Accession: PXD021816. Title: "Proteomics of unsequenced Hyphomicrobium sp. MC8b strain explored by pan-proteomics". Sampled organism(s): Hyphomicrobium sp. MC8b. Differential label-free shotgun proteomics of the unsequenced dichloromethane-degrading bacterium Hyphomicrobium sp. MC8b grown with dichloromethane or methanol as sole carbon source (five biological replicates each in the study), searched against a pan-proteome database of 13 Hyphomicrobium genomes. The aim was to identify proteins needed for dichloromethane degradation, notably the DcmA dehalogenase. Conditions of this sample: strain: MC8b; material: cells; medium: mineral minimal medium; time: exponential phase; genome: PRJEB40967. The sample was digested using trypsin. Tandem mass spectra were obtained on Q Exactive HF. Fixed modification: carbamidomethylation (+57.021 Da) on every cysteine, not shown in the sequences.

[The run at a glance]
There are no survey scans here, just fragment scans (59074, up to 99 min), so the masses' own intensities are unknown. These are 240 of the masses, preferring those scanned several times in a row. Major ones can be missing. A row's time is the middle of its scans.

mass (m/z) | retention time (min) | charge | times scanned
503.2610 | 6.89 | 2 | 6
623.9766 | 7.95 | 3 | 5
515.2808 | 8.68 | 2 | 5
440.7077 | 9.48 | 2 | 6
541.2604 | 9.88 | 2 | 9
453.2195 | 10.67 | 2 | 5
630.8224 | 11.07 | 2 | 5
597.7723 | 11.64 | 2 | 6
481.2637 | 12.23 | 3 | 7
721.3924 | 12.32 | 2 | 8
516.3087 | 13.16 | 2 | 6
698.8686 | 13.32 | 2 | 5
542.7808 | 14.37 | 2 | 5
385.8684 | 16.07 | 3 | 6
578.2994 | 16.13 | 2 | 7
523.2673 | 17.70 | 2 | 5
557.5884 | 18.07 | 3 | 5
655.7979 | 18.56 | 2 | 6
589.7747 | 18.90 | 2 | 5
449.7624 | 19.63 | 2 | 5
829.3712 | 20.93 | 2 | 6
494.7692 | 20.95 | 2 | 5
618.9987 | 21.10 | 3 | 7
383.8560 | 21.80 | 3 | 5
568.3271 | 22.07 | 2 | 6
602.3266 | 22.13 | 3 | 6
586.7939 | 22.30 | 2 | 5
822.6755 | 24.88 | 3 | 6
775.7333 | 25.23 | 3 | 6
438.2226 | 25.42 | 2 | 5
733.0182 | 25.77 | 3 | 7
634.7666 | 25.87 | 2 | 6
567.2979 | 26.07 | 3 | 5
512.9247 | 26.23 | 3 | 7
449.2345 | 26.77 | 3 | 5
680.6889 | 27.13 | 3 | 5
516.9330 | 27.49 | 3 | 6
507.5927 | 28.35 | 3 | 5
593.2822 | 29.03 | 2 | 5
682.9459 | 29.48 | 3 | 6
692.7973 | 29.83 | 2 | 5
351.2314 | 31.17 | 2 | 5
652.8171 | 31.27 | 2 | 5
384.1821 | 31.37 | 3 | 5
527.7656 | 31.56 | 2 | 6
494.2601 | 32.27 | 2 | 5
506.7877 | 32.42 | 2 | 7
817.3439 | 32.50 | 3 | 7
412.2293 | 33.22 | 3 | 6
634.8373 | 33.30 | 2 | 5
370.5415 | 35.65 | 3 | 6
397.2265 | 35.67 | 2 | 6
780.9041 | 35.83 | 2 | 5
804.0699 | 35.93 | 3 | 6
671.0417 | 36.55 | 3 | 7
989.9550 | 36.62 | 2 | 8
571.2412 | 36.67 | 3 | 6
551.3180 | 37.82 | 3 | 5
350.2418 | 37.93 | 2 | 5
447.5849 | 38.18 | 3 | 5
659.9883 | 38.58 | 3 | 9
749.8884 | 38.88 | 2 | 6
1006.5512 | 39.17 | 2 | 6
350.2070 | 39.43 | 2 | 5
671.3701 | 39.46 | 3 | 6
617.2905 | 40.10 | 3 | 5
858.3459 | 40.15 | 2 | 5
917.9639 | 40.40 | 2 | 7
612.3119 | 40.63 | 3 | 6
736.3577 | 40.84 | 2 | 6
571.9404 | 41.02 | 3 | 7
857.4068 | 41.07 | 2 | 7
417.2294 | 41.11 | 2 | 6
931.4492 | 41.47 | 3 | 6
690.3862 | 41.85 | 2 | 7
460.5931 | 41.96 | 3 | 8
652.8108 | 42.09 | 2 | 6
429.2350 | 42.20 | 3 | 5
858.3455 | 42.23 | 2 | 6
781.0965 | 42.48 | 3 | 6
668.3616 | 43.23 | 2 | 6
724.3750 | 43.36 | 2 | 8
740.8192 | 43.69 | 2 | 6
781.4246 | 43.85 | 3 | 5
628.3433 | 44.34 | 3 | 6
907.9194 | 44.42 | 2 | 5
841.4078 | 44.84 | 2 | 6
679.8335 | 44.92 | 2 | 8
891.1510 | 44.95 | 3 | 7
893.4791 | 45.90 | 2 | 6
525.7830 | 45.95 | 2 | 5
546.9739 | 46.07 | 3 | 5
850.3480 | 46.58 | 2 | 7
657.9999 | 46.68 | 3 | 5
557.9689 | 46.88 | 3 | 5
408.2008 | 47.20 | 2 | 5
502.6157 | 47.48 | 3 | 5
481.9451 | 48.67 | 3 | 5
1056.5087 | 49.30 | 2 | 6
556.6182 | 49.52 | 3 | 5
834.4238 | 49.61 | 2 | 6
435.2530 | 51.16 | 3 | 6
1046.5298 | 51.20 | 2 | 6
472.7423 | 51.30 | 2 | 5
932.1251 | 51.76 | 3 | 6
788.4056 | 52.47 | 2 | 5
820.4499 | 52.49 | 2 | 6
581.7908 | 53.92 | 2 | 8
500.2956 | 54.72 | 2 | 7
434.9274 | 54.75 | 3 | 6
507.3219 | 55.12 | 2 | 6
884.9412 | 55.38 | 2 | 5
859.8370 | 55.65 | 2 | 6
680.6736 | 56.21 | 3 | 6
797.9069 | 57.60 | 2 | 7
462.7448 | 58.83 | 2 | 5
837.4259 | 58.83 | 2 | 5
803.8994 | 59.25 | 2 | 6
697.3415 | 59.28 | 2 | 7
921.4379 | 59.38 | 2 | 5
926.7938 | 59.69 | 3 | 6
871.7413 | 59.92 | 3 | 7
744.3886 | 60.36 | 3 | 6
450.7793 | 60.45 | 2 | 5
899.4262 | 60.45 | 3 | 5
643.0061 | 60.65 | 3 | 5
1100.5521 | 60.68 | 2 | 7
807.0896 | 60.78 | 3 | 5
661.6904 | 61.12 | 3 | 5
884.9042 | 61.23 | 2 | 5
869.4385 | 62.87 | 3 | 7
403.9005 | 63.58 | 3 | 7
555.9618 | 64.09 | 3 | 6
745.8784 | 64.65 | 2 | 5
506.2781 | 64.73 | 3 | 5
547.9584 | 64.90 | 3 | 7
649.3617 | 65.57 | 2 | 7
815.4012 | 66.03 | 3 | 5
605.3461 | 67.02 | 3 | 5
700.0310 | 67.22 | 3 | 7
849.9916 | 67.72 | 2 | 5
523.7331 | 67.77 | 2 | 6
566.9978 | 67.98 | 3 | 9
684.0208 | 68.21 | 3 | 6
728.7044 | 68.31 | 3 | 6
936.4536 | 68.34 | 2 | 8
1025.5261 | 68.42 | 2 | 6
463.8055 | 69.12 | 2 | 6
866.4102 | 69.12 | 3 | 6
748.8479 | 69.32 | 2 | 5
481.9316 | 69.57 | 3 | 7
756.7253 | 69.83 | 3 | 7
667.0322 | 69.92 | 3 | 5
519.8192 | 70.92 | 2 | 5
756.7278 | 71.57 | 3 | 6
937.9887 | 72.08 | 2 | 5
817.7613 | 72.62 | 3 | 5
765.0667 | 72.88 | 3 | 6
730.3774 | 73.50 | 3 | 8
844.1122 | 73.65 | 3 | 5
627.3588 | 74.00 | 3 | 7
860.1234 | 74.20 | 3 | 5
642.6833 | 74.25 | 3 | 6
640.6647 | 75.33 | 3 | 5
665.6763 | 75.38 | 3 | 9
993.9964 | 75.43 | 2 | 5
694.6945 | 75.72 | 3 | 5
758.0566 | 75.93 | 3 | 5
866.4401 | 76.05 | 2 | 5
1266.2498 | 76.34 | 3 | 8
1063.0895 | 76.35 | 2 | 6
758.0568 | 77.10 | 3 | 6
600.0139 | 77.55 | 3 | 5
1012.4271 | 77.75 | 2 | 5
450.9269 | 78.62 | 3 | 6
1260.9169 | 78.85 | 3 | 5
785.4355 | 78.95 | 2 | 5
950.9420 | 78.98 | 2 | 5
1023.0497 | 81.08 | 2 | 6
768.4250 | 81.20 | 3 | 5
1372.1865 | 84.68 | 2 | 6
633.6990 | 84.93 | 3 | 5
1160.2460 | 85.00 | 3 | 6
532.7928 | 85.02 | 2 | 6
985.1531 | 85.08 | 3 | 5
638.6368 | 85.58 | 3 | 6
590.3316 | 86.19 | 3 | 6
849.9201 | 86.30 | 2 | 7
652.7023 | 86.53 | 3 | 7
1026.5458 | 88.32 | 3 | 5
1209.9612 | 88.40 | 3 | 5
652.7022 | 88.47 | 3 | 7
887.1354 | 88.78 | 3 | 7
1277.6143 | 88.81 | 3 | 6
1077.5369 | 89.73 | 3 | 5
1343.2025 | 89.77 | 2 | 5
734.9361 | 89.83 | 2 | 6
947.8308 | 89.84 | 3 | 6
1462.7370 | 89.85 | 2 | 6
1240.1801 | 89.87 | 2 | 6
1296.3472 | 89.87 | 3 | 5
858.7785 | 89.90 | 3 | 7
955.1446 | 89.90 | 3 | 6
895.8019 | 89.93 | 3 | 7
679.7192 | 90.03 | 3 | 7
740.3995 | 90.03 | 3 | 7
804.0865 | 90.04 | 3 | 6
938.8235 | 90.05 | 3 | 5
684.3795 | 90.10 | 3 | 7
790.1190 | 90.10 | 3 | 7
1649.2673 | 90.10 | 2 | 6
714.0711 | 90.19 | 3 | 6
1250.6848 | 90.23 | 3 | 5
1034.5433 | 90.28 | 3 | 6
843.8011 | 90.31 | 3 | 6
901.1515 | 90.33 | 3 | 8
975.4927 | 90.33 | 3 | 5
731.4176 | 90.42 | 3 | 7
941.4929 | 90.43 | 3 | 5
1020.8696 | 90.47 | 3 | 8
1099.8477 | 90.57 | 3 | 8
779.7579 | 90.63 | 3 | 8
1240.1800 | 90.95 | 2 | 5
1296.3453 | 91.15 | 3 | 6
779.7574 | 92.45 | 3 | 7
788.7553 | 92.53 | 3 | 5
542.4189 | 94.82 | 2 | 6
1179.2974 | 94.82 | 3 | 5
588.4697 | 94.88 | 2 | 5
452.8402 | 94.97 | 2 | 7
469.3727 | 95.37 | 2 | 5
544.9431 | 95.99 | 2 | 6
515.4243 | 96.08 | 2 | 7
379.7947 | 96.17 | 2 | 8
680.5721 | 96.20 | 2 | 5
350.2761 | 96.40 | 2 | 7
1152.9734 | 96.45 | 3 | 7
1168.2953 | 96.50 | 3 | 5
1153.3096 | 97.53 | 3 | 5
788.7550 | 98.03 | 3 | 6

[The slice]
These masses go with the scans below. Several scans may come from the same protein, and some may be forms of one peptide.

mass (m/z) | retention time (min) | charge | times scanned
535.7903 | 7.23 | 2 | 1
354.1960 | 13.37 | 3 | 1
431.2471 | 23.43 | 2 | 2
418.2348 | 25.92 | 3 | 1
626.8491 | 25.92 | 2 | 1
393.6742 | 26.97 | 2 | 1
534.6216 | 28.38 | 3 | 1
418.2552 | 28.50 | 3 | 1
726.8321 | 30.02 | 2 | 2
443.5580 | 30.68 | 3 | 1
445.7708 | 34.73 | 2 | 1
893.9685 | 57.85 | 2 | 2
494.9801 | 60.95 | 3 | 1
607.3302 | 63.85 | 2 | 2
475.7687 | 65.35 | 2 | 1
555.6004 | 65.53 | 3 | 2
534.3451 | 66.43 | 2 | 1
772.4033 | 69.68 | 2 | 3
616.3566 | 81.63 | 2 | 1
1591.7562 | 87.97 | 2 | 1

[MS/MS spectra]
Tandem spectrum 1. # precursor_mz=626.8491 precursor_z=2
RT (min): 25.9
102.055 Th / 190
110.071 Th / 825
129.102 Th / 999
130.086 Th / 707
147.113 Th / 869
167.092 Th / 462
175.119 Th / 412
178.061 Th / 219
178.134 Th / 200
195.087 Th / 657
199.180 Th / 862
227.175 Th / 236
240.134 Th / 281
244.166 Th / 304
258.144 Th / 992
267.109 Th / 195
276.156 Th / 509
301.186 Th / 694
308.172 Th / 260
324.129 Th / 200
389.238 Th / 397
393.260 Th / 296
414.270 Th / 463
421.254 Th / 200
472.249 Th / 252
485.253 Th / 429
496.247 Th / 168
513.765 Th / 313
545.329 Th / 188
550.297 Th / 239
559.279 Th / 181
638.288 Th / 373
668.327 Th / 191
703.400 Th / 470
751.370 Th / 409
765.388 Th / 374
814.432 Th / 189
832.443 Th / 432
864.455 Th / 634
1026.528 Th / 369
Likeliest peptide: ILGHEGTGIVEK [95%]
Peak identities: {"immonium E": 102.06, "immonium H": 110.07, "y_1-H2O": 129.10, "y_1-NH3": 130.09, "y_1": 147.11, "internal GH-CO": 167.09, "internal GH": 195.09, "a_2": 199.18, "b_2": 227.18, "y_2-H2O": 258.14, "internal HE": 267.11, "y_2": 276.16, "internal LGH": 308.17, "internal GHE": 324.13, "a_4": 393.26, "b_4": 421.25, "y_9++": 485.25, "y_10++": 513.77, "y_5": 545.33, "b_5": 550.30, "y_7": 703.40, "b_8": 765.39, "y_8-H2O": 814.43, "y_8": 832.44, "y_10": 1026.53}

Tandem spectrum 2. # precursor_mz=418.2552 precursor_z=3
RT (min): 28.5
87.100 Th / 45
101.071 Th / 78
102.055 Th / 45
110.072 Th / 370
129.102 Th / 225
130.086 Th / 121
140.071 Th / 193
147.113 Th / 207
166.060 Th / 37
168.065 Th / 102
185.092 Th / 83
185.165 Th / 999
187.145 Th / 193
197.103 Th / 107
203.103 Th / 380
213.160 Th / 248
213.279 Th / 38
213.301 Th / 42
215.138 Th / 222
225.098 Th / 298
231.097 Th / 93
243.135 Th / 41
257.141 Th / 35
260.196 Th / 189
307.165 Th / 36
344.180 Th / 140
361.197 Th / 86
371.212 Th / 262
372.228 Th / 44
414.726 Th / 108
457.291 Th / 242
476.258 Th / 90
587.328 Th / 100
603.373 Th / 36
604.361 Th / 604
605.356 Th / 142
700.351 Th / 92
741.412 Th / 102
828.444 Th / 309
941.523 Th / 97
Likeliest peptide: VIVISHFGRPK [99%]
Protein: Phosphoglycerate kinase (pgk, A0A1I7NVB5, Hyphomicrobium facile)
Peak identities: {"immonium H": 110.07, "y_1-H2O": 129.10, "y_1-NH3": 130.09, "y_1": 147.11, "a_2": 185.17, "internal SH-CO": 197.10, "b_2": 213.16, "internal SH": 225.10, "internal FGR": 361.20, "y_6++": 371.21, "y_7++": 414.73, "y_4": 457.29, "y_5-NH3": 587.33, "y_5": 604.36, "y_6": 741.41, "y_7": 828.44, "y_8": 941.52}

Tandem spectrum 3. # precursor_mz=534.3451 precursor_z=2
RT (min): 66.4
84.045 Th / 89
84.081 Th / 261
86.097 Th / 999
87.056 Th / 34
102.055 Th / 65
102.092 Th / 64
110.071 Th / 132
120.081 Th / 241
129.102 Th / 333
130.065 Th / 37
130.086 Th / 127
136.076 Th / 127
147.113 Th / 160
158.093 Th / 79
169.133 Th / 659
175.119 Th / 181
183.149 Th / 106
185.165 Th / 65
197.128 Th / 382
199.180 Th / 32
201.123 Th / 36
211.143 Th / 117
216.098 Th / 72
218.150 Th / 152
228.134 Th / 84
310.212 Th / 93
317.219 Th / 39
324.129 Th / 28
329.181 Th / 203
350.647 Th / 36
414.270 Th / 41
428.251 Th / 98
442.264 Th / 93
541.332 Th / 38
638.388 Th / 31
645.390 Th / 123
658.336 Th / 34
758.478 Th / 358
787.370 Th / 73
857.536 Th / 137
Likeliest peptide: IPVLTNLVAK [99%]
Protein: Phosphoglycerate kinase (pgk, A0A1I7NVB5, Hyphomicrobium facile)
Peak identities: {"immonium K-NH3": 84.08, "immonium L/I": 86.10, "immonium N": 87.06, "y_1-H2O": 129.10, "y_1-NH3": 130.09, "y_1": 147.11, "internal PV-CO": 169.13, "a_2": 183.15, "internal PV": 197.13, "y_2-NH3": 201.12, "b_2": 211.14, "internal TN": 216.10, "y_2": 218.15, "internal NL": 228.13, "b_3": 310.21, "y_3": 317.22, "internal LTN": 329.18, "internal VLTN": 428.25, "internal LTNL": 442.26, "b_6": 638.39, "y_6": 645.39, "y_7": 758.48, "y_8": 857.54}

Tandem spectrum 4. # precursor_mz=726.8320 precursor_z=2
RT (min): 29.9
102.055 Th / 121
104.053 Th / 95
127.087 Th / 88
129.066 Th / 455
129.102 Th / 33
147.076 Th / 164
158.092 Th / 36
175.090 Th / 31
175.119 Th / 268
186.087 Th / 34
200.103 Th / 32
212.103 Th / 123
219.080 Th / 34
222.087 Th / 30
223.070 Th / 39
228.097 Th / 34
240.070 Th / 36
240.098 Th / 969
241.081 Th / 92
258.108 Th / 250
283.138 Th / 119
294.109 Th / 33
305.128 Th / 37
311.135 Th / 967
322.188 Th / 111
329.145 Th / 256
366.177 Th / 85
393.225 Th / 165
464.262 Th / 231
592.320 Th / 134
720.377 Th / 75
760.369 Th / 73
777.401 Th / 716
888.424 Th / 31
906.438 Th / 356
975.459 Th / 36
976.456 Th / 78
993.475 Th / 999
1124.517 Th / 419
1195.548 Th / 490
Likeliest peptide: no confident match

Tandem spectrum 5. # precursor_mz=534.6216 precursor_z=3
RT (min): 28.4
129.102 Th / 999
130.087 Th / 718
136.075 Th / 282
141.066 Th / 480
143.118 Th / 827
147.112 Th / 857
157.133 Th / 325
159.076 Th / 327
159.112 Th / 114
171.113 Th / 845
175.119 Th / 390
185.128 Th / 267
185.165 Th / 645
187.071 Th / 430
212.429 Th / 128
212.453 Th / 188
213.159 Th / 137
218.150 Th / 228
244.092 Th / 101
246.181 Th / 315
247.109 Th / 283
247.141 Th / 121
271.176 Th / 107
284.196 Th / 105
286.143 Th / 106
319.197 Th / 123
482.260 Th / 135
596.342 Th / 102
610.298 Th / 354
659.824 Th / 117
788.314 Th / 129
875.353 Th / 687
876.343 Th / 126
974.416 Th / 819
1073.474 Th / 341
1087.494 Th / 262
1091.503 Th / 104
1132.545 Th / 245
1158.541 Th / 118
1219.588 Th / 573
Likeliest peptide: VAIVSGSEERNDVVK [90%]
Protein: DNA-binding response regulator, NarL/FixJ family, contains REC and HTH domains (SAMN04488557_3522, A0A1I7NTW5, Hyphomicrobium facile)
Peak identities: {"y_1-H2O": 129.10, "y_1-NH3": 130.09, "a_2": 143.12, "y_1": 147.11, "b_2": 171.11, "y_2": 246.18, "b_3": 284.20, "b_7-H2O": 596.34, "y_11++": 610.30, "y_11": 1219.59}

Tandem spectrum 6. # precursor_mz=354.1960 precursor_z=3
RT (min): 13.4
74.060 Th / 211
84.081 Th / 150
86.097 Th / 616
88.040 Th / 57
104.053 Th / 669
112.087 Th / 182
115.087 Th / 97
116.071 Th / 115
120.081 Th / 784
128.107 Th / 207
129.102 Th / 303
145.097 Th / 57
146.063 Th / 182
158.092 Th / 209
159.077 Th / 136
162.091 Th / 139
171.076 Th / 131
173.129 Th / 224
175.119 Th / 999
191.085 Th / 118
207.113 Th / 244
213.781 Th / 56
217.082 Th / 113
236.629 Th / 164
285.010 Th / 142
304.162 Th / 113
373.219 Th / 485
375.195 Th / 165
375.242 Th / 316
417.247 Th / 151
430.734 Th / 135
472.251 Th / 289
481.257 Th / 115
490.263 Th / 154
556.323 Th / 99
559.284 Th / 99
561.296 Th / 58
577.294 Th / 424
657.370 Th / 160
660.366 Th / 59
Likeliest peptide: VTDATRLER [95%]
Protein: Phosphoglycerate kinase (pgk, A0A1I7NVB5, Hyphomicrobium facile)
Peak identities: {"immonium T": 74.06, "immonium L/I": 86.10, "immonium D": 88.04, "immonium R-NH3": 112.09, "y_1-NH3": 158.09, "a_2": 173.13, "y_1": 175.12, "y_2": 304.16, "y_6++": 373.22, "y_3": 417.25, "y_7++": 430.73, "y_8-H2O++": 472.25, "y_8++": 481.26, "y_4-NH3": 556.32, "y_5-NH3": 657.37}

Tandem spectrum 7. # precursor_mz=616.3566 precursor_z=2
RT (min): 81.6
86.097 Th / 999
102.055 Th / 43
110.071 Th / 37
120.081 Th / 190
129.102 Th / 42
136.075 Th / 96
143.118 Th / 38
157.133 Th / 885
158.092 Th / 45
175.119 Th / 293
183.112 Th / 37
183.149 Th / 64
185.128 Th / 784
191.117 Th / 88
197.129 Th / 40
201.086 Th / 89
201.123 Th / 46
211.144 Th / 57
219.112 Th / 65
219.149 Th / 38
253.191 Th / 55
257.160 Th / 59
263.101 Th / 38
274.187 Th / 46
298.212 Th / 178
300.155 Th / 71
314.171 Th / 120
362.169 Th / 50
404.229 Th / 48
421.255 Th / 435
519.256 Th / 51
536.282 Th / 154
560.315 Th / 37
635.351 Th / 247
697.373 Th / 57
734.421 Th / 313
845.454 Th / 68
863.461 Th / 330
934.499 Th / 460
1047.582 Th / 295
Likeliest peptide: AILAEVVDFVR [99%]
Peak identities: {"immonium L/I": 86.10, "immonium E": 102.06, "immonium F": 120.08, "a_2": 157.13, "y_1-NH3": 158.09, "y_1": 175.12, "b_2": 185.13, "internal AE": 201.09, "y_2-NH3": 257.16, "internal DF": 263.10, "y_2": 274.19, "b_3": 298.21, "internal AEV": 300.16, "internal LAE": 314.17, "internal VDF": 362.17, "y_3-NH3": 404.23, "y_3": 421.26, "y_4-NH3": 519.26, "y_4": 536.28, "y_5": 635.35, "y_6": 734.42, "y_7-H2O": 845.45, "y_7": 863.46, "y_8": 934.50, "y_9": 1047.58}

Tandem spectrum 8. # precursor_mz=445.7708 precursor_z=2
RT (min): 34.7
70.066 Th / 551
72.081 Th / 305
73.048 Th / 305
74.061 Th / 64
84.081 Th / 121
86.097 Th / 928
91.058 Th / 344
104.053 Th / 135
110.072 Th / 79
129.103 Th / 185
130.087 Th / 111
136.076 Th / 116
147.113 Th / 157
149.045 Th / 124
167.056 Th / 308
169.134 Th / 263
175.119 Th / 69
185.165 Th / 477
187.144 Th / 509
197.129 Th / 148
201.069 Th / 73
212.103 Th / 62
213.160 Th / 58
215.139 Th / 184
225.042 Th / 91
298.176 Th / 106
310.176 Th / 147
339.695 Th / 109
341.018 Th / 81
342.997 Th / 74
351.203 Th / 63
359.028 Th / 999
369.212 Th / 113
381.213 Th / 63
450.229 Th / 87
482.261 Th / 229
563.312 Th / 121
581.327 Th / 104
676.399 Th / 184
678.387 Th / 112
Likeliest peptide: LVPVTAYK [50%] / IVPVTAYK [50%]
Leucine and isoleucine cannot be told apart here.
Protein: DUF2066 domain-containing protein (SAMN04488557_2824, A0A1I7NQI0, Hyphomicrobium facile)
Peak identities (top candidate): {"immonium P": 70.07, "immonium V": 72.08, "immonium T": 74.06, "immonium K-NH3": 84.08, "immonium L/I": 86.10, "y_1-H2O": 129.10, "y_1-NH3": 130.09, "immonium Y": 136.08, "y_1": 147.11, "internal VP-CO": 169.13, "a_2": 185.17, "internal VP": 197.13, "b_2": 213.16, "internal PVT": 298.18, "y_2": 310.18, "y_6++": 339.70, "internal PVTA": 369.21, "y_3": 381.21, "y_4": 482.26, "y_5": 581.33, "y_6": 678.39}

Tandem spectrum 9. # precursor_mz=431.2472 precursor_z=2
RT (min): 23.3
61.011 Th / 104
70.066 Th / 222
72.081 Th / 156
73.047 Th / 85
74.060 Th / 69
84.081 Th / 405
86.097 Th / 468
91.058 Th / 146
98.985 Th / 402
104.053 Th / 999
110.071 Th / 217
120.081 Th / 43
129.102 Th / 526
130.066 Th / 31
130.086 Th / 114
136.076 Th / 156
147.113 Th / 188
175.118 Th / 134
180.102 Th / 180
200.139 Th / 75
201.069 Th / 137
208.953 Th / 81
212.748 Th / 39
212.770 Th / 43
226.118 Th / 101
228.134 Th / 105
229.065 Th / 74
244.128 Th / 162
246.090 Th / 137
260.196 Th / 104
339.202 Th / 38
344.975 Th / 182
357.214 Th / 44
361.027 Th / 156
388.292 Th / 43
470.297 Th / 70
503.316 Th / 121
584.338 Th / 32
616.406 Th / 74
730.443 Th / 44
Likeliest peptide: MNLDKLK [99%]
Protein: Phosphoglycerate kinase (pgk, A0A1I7NVB5, Hyphomicrobium facile)
Peak identities: {"immonium K-NH3": 84.08, "immonium L/I": 86.10, "immonium M": 104.05, "y_1-H2O": 129.10, "y_1-NH3": 130.09, "y_1": 147.11, "b_2-NH3": 229.07, "b_2": 246.09, "y_2": 260.20, "y_6-NH3++": 357.21, "y_3": 388.29, "internal LDKL": 470.30, "y_4": 503.32, "y_5": 616.41, "y_6": 730.44}

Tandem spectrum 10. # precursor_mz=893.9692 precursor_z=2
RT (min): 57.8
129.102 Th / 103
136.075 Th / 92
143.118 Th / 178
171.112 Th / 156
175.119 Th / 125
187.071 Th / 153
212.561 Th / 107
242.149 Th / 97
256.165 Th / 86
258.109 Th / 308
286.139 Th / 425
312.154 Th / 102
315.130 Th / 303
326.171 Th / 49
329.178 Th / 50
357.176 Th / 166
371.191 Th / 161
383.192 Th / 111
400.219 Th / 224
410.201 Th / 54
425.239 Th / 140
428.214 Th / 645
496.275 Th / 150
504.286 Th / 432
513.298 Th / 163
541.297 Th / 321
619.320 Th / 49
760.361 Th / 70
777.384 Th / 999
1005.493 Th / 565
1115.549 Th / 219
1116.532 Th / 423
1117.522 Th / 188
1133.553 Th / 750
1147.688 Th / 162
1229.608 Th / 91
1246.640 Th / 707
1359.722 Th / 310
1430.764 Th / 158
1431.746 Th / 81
Likeliest peptide: GIDAALLQLDGTDNKSR [99%]
Protein: Enolase (eno, A0A1I7NV47, Hyphomicrobium facile)
Peak identities: {"a_2": 143.12, "b_2": 171.11, "y_1": 175.12, "internal DA": 187.07, "internal LQ": 242.15, "internal AAL": 256.17, "internal DAA": 258.11, "b_3": 286.14, "b_4": 357.18, "internal IDAA": 371.19, "a_5": 400.22, "b_5-H2O": 410.20, "b_5": 428.21, "y_4": 504.29, "b_6": 541.30, "y_5": 619.32, "y_7-NH3": 760.36, "y_7": 777.38, "y_9": 1005.49, "y_10-H2O": 1115.55, "y_10-NH3": 1116.53, "y_10": 1133.55, "y_11-NH3": 1229.61, "y_11": 1246.64, "y_12": 1359.72, "y_13": 1430.76}

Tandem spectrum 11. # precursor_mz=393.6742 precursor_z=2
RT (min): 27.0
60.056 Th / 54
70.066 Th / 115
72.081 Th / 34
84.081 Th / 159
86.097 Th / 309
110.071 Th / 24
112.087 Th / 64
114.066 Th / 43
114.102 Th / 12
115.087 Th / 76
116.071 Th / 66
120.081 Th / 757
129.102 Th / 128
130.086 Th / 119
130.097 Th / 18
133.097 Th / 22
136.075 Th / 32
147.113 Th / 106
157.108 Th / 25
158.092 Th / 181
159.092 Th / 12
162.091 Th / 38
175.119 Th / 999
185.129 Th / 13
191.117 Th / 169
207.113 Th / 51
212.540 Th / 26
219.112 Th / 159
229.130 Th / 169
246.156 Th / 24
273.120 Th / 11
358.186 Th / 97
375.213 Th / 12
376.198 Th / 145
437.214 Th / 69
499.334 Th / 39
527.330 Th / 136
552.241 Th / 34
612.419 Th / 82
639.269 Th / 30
Likeliest peptide: unidentified

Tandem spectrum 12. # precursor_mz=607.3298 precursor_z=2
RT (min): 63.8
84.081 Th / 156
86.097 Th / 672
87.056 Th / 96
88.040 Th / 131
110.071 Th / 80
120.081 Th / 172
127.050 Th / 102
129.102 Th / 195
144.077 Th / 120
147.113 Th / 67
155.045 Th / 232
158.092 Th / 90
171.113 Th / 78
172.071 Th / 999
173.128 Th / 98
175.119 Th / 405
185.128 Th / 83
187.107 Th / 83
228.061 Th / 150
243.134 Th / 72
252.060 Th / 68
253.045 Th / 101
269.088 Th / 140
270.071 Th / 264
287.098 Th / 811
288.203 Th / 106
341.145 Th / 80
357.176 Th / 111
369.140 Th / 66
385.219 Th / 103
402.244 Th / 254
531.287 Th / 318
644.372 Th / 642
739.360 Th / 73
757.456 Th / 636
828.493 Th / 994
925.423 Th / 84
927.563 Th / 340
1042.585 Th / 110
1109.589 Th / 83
Likeliest peptide: NGDVALLENLR [99%]
Protein: Phosphoglycerate kinase (pgk, A0A1I7NVB5, Hyphomicrobium facile)
Peak identities: {"immonium L/I": 86.10, "a_1": 87.06, "immonium D": 88.04, "a_2": 144.08, "b_2-NH3": 155.05, "y_1-NH3": 158.09, "internal VA": 171.11, "b_2": 172.07, "y_1": 175.12, "internal AL": 185.13, "internal LE": 243.13, "b_3-H2O": 269.09, "b_3-NH3": 270.07, "b_3": 287.10, "y_2": 288.20, "internal LEN": 357.18, "b_4-NH3": 369.14, "y_3-NH3": 385.22, "y_3": 402.24, "y_4": 531.29, "y_5": 644.37, "y_6": 757.46, "y_7": 828.49, "y_8": 927.56, "y_9": 1042.59}

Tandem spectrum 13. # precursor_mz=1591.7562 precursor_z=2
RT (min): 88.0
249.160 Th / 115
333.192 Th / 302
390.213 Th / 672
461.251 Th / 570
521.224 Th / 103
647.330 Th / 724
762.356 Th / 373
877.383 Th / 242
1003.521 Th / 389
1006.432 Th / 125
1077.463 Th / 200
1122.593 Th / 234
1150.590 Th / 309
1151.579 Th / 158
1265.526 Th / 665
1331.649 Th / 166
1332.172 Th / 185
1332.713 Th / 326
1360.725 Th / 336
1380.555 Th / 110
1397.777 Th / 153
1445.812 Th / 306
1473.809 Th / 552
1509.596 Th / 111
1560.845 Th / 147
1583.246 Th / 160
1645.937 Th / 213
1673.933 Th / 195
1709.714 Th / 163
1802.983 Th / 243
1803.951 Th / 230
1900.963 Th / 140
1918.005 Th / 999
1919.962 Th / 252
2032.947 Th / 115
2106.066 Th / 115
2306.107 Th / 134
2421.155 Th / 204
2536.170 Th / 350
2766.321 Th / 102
Likeliest peptide: no confident match

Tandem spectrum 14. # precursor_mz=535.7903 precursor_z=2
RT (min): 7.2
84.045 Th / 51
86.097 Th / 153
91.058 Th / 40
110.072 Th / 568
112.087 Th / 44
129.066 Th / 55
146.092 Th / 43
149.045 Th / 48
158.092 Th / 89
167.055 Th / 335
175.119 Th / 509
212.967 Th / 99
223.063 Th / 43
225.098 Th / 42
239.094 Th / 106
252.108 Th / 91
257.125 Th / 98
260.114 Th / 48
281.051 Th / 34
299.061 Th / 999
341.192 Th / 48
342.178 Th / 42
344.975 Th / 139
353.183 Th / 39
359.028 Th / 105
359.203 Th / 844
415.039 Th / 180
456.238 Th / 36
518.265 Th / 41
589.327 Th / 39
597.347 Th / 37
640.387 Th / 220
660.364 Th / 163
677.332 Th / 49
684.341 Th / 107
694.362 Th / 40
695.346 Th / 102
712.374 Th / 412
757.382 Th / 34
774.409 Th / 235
Likeliest peptide: QQIARDPSR [80%]
Peak identities: {"immonium Q-NH3": 84.05, "immonium L/I": 86.10, "immonium R-NH3": 112.09, "y_1-NH3": 158.09, "y_1": 175.12, "b_2": 257.13, "y_3-H2O": 341.19, "y_3-NH3": 342.18, "b_3-NH3": 353.18, "y_3": 359.20, "b_5": 597.35, "y_6-NH3": 684.34, "b_6-H2O": 694.36, "b_6-NH3": 695.35, "b_6": 712.37}

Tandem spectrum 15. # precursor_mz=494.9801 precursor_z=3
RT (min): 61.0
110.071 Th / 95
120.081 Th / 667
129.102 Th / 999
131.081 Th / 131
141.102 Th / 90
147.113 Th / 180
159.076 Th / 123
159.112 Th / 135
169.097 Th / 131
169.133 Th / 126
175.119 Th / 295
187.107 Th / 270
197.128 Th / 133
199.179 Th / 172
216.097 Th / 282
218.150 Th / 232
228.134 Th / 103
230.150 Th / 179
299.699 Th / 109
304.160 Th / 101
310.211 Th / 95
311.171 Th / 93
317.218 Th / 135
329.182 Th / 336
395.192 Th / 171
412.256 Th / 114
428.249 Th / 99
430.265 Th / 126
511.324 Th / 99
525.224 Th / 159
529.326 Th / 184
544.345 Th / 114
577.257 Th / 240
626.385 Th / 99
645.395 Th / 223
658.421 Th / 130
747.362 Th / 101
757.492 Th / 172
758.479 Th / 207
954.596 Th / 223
Relative to scan 3, this peptide measures about 415.24 Da heavier. The peaks in common include scan 3's y_1, y_2, y_3, y_6 and y_7. Moved by the same mass: scan 3's b_2 to 626.39 (b_6 here).
Likeliest peptide: VSTKIPVLTNLVAK [99%]
Protein: Phosphoglycerate kinase (pgk, A0A1I7NVB5, Hyphomicrobium facile)
Peak identities: {"y_1-H2O": 129.10, "y_1": 147.11, "y_3++": 159.11, "b_2-H2O": 169.10, "b_2": 187.11, "y_2": 218.15, "internal IPV": 310.21, "internal LTN-H2O": 311.17, "y_3": 317.22, "internal LTN": 329.18, "internal VLTN": 428.25, "internal STKI": 430.27, "b_5-H2O": 511.32, "y_5": 544.35, "b_6": 626.39, "y_6": 645.40, "y_7": 758.48, "y_9": 954.60}

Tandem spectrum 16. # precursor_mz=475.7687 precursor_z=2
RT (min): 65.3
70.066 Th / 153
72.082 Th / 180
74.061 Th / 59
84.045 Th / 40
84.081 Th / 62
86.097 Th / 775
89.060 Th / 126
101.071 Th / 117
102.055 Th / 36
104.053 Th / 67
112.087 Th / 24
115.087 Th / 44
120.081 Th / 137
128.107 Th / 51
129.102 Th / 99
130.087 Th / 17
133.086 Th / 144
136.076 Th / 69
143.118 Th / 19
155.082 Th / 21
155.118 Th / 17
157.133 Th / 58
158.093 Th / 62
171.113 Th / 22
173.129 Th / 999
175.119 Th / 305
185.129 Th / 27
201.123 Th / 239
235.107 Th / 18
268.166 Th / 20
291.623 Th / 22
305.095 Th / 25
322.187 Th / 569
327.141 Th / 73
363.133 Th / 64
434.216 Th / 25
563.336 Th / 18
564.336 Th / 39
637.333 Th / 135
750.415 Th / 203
Likeliest peptide: TVLSLDFR [95%]
Protein: Histidine biosynthesis protein (HYPDE_31278, N0BCT2, Hyphomicrobium denitrificans)
Peak identities: {"immonium V": 72.08, "a_1": 74.06, "immonium L/I": 86.10, "immonium R-NH3": 112.09, "immonium F": 120.08, "y_1-NH3": 158.09, "a_2": 173.13, "y_1": 175.12, "b_2": 201.12, "y_2": 322.19, "y_5": 637.33, "y_6": 750.42}

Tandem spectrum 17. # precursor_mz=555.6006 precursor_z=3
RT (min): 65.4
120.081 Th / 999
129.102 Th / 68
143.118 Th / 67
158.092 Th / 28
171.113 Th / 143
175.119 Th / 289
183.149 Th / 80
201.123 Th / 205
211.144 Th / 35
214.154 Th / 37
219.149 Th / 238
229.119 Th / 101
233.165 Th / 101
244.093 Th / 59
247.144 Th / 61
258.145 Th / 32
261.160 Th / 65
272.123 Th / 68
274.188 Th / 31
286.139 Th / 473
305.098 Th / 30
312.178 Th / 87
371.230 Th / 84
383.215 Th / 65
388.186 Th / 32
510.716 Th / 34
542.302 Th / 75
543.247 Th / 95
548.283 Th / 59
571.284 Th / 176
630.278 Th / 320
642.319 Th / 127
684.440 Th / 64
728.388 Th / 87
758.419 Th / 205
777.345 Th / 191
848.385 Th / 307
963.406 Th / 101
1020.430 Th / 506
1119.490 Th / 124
Likeliest peptide: LGDIFVGDAFSCAHR [99%]
Protein: Phosphoglycerate kinase (pgk, A0A1I7NVB5, Hyphomicrobium facile)
Peak identities: {"immonium F": 120.08, "a_2": 143.12, "y_1-NH3": 158.09, "b_2": 171.11, "y_1": 175.12, "internal DI-CO": 201.12, "internal FV-CO": 219.15, "internal DI": 229.12, "internal IF-CO": 233.17, "internal GDA": 244.09, "internal FV": 247.14, "a_3": 258.15, "internal IF": 261.16, "y_4++": 272.12, "b_3": 286.14, "y_2": 312.18, "y_3": 383.22, "y_9++": 510.72, "y_4": 543.25, "y_5": 630.28, "y_6": 777.35, "y_7": 848.39, "y_8": 963.41, "y_9": 1020.43, "y_10": 1119.49}

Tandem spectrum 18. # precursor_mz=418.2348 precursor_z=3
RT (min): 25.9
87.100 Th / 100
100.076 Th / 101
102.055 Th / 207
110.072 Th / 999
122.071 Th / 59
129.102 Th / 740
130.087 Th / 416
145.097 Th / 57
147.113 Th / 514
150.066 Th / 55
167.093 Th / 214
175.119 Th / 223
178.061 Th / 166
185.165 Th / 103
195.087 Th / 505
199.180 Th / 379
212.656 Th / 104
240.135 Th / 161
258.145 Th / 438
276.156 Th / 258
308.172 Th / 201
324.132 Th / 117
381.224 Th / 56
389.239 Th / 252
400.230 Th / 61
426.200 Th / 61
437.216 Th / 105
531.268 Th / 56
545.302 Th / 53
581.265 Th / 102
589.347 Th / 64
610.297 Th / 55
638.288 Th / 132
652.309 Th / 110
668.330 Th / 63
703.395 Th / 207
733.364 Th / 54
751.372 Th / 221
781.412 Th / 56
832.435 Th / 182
The same neutral mass as scan 1, in a different charge state and at about the same time. Recurring here: scan 1's y_1, y_2, y_7 and y_8.
Likeliest peptide: ILGHEGTGIVEK [90%]
Peak identities: {"immonium E": 102.06, "immonium H": 110.07, "y_1-H2O": 129.10, "y_1-NH3": 130.09, "y_1": 147.11, "internal GH-CO": 167.09, "internal GH": 195.09, "a_2": 199.18, "y_2-H2O": 258.15, "y_2": 276.16, "internal LGH": 308.17, "internal GHE": 324.13, "internal LGHE": 437.22, "y_7": 703.40, "y_8": 832.44}

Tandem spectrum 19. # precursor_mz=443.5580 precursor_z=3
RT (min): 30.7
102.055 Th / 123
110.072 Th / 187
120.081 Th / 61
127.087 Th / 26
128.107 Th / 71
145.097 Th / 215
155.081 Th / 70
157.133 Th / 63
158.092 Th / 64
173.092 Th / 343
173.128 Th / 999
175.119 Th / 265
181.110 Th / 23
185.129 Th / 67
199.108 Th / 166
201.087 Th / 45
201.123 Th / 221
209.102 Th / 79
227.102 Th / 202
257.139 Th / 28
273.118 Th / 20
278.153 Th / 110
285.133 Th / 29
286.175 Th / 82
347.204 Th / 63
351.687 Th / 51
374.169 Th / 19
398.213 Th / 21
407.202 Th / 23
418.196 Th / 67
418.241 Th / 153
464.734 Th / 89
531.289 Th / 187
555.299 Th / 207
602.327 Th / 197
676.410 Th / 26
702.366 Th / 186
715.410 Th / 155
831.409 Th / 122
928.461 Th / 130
Likeliest peptide: SLAEPEFHATAR [99%]
Protein: Phosphoglycerate kinase (pgk, A0A1I7NVB5, Hyphomicrobium facile)
Peak identities: {"immonium E": 102.06, "immonium H": 110.07, "immonium F": 120.08, "internal LA-CO": 157.13, "y_1-NH3": 158.09, "a_2": 173.13, "y_1": 175.12, "internal HA-CO": 181.11, "internal LA": 185.13, "internal EP-CO": 199.11, "internal AE": 201.09, "b_2": 201.12, "internal HA": 209.10, "internal EP": 227.10, "internal FH-CO": 257.14, "y_5++": 278.15, "internal FH": 285.13, "y_3": 347.20, "y_6++": 351.69, "internal PEF": 374.17, "y_7-H2O++": 407.20, "y_4": 418.24, "y_8++": 464.73, "y_5": 555.30, "y_6": 702.37, "y_7": 831.41, "y_8": 928.46}
Likely interfering peptide: TALAIGADR, 2+, precursor 444.25. Ions: b_2 173.09, b_3 286.18, y_5 531.29, y_6 602.33, y_7 715.41

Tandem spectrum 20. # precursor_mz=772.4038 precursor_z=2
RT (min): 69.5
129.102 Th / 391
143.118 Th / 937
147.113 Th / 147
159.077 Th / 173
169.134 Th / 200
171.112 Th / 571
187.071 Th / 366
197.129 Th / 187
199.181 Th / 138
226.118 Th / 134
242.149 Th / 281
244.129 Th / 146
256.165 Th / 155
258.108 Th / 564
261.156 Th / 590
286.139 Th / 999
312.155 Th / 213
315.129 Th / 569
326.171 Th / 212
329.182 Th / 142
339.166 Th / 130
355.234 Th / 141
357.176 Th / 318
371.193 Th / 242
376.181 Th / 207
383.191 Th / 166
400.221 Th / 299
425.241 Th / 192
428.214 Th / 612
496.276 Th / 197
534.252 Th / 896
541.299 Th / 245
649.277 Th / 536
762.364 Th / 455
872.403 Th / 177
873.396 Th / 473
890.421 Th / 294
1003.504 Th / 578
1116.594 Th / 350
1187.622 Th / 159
Relative to scan 10, the neutral mass is about 243.13 Da lighter. Shared peaks include that scan's b_2, b_3, b_4, b_5 and b_6. Moved by the same mass: that scan's y_4 to 261.16 (y_2 here), y_5 to 376.18 (y_3 here), y_7 to 534.25 (y_5 here), y_9 to 762.36 (y_7 here), y_10 to 890.42 (y_8 here).
Likeliest peptide: GIDAALLQLDGTDNK [99%]
Protein: Enolase (eno, A0A1I7NV47, Hyphomicrobium facile)
Peak identities: {"y_1-H2O": 129.10, "a_2": 143.12, "y_1": 147.11, "internal GT": 159.08, "b_2": 171.11, "internal DA": 187.07, "internal LQ": 242.15, "y_2-NH3": 244.13, "internal AAL": 256.17, "internal DAA": 258.11, "y_2": 261.16, "b_3": 286.14, "a_4": 329.18, "b_4-H2O": 339.17, "internal LLQ": 355.23, "b_4": 357.18, "internal IDAA": 371.19, "y_3": 376.18, "a_5": 400.22, "b_5": 428.21, "y_5": 534.25, "b_6": 541.30, "y_6": 649.28, "y_7": 762.36, "y_8-H2O": 872.40, "y_8-NH3": 873.40, "y_8": 890.42, "y_9": 1003.50, "y_10": 1116.59, "y_11": 1187.62}

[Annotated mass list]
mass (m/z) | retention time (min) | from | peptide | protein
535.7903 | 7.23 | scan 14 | QQIARDPSR (uncertain) | -
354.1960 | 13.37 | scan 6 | VTDATRLER | pgk
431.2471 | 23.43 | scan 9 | MNLDKLK | pgk
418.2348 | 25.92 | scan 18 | ILGHEGTGIVEK | -
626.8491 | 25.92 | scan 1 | ILGHEGTGIVEK | -
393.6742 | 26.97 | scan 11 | unlabelled | -
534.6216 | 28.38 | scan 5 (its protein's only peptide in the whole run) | VAIVSGSEERNDVVK | DNA-binding response regulator, NarL/FixJ family, contains REC and HTH domains (A0A1I7NTW5) (rests on one peptide)
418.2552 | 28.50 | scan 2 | VIVISHFGRPK | pgk
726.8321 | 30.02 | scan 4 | unlabelled | -
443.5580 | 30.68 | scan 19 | SLAEPEFHATAR | pgk
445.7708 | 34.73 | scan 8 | LVPVTAYK (I or L uncertain) | DUF2066 domain-containing protein (A0A1I7NQI0)
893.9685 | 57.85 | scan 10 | GIDAALLQLDGTDNKSR | eno
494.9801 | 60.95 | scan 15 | VSTKIPVLTNLVAK | pgk
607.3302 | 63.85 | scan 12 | NGDVALLENLR | pgk
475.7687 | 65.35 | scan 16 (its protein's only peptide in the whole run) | TVLSLDFR | Histidine biosynthesis protein (N0BCT2) (rests on one peptide)
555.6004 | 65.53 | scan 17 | LGDIFVGDAFSCAHR | pgk
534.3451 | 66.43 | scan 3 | IPVLTNLVAK | pgk
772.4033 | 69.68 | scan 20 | GIDAALLQLDGTDNK | eno
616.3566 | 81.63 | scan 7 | AILAEVVDFVR | -
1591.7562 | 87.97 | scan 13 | unlabelled | -

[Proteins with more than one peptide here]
- Scans 2, 3, 6, 9, 12, 15, 17 and 19: 8 peptides of Phosphoglycerate kinase (pgk, A0A1I7NVB5, Hyphomicrobium facile). These scans cover residues 1-7, 34-42, 57-67, 111-121, 140-154, 201-214 and 239-250 of its 399 residues.
- Scans 10 and 20: 2 peptides of Enolase (eno, A0A1I7NV47, Hyphomicrobium facile). These scans cover residues 89-105 of its 425 residues.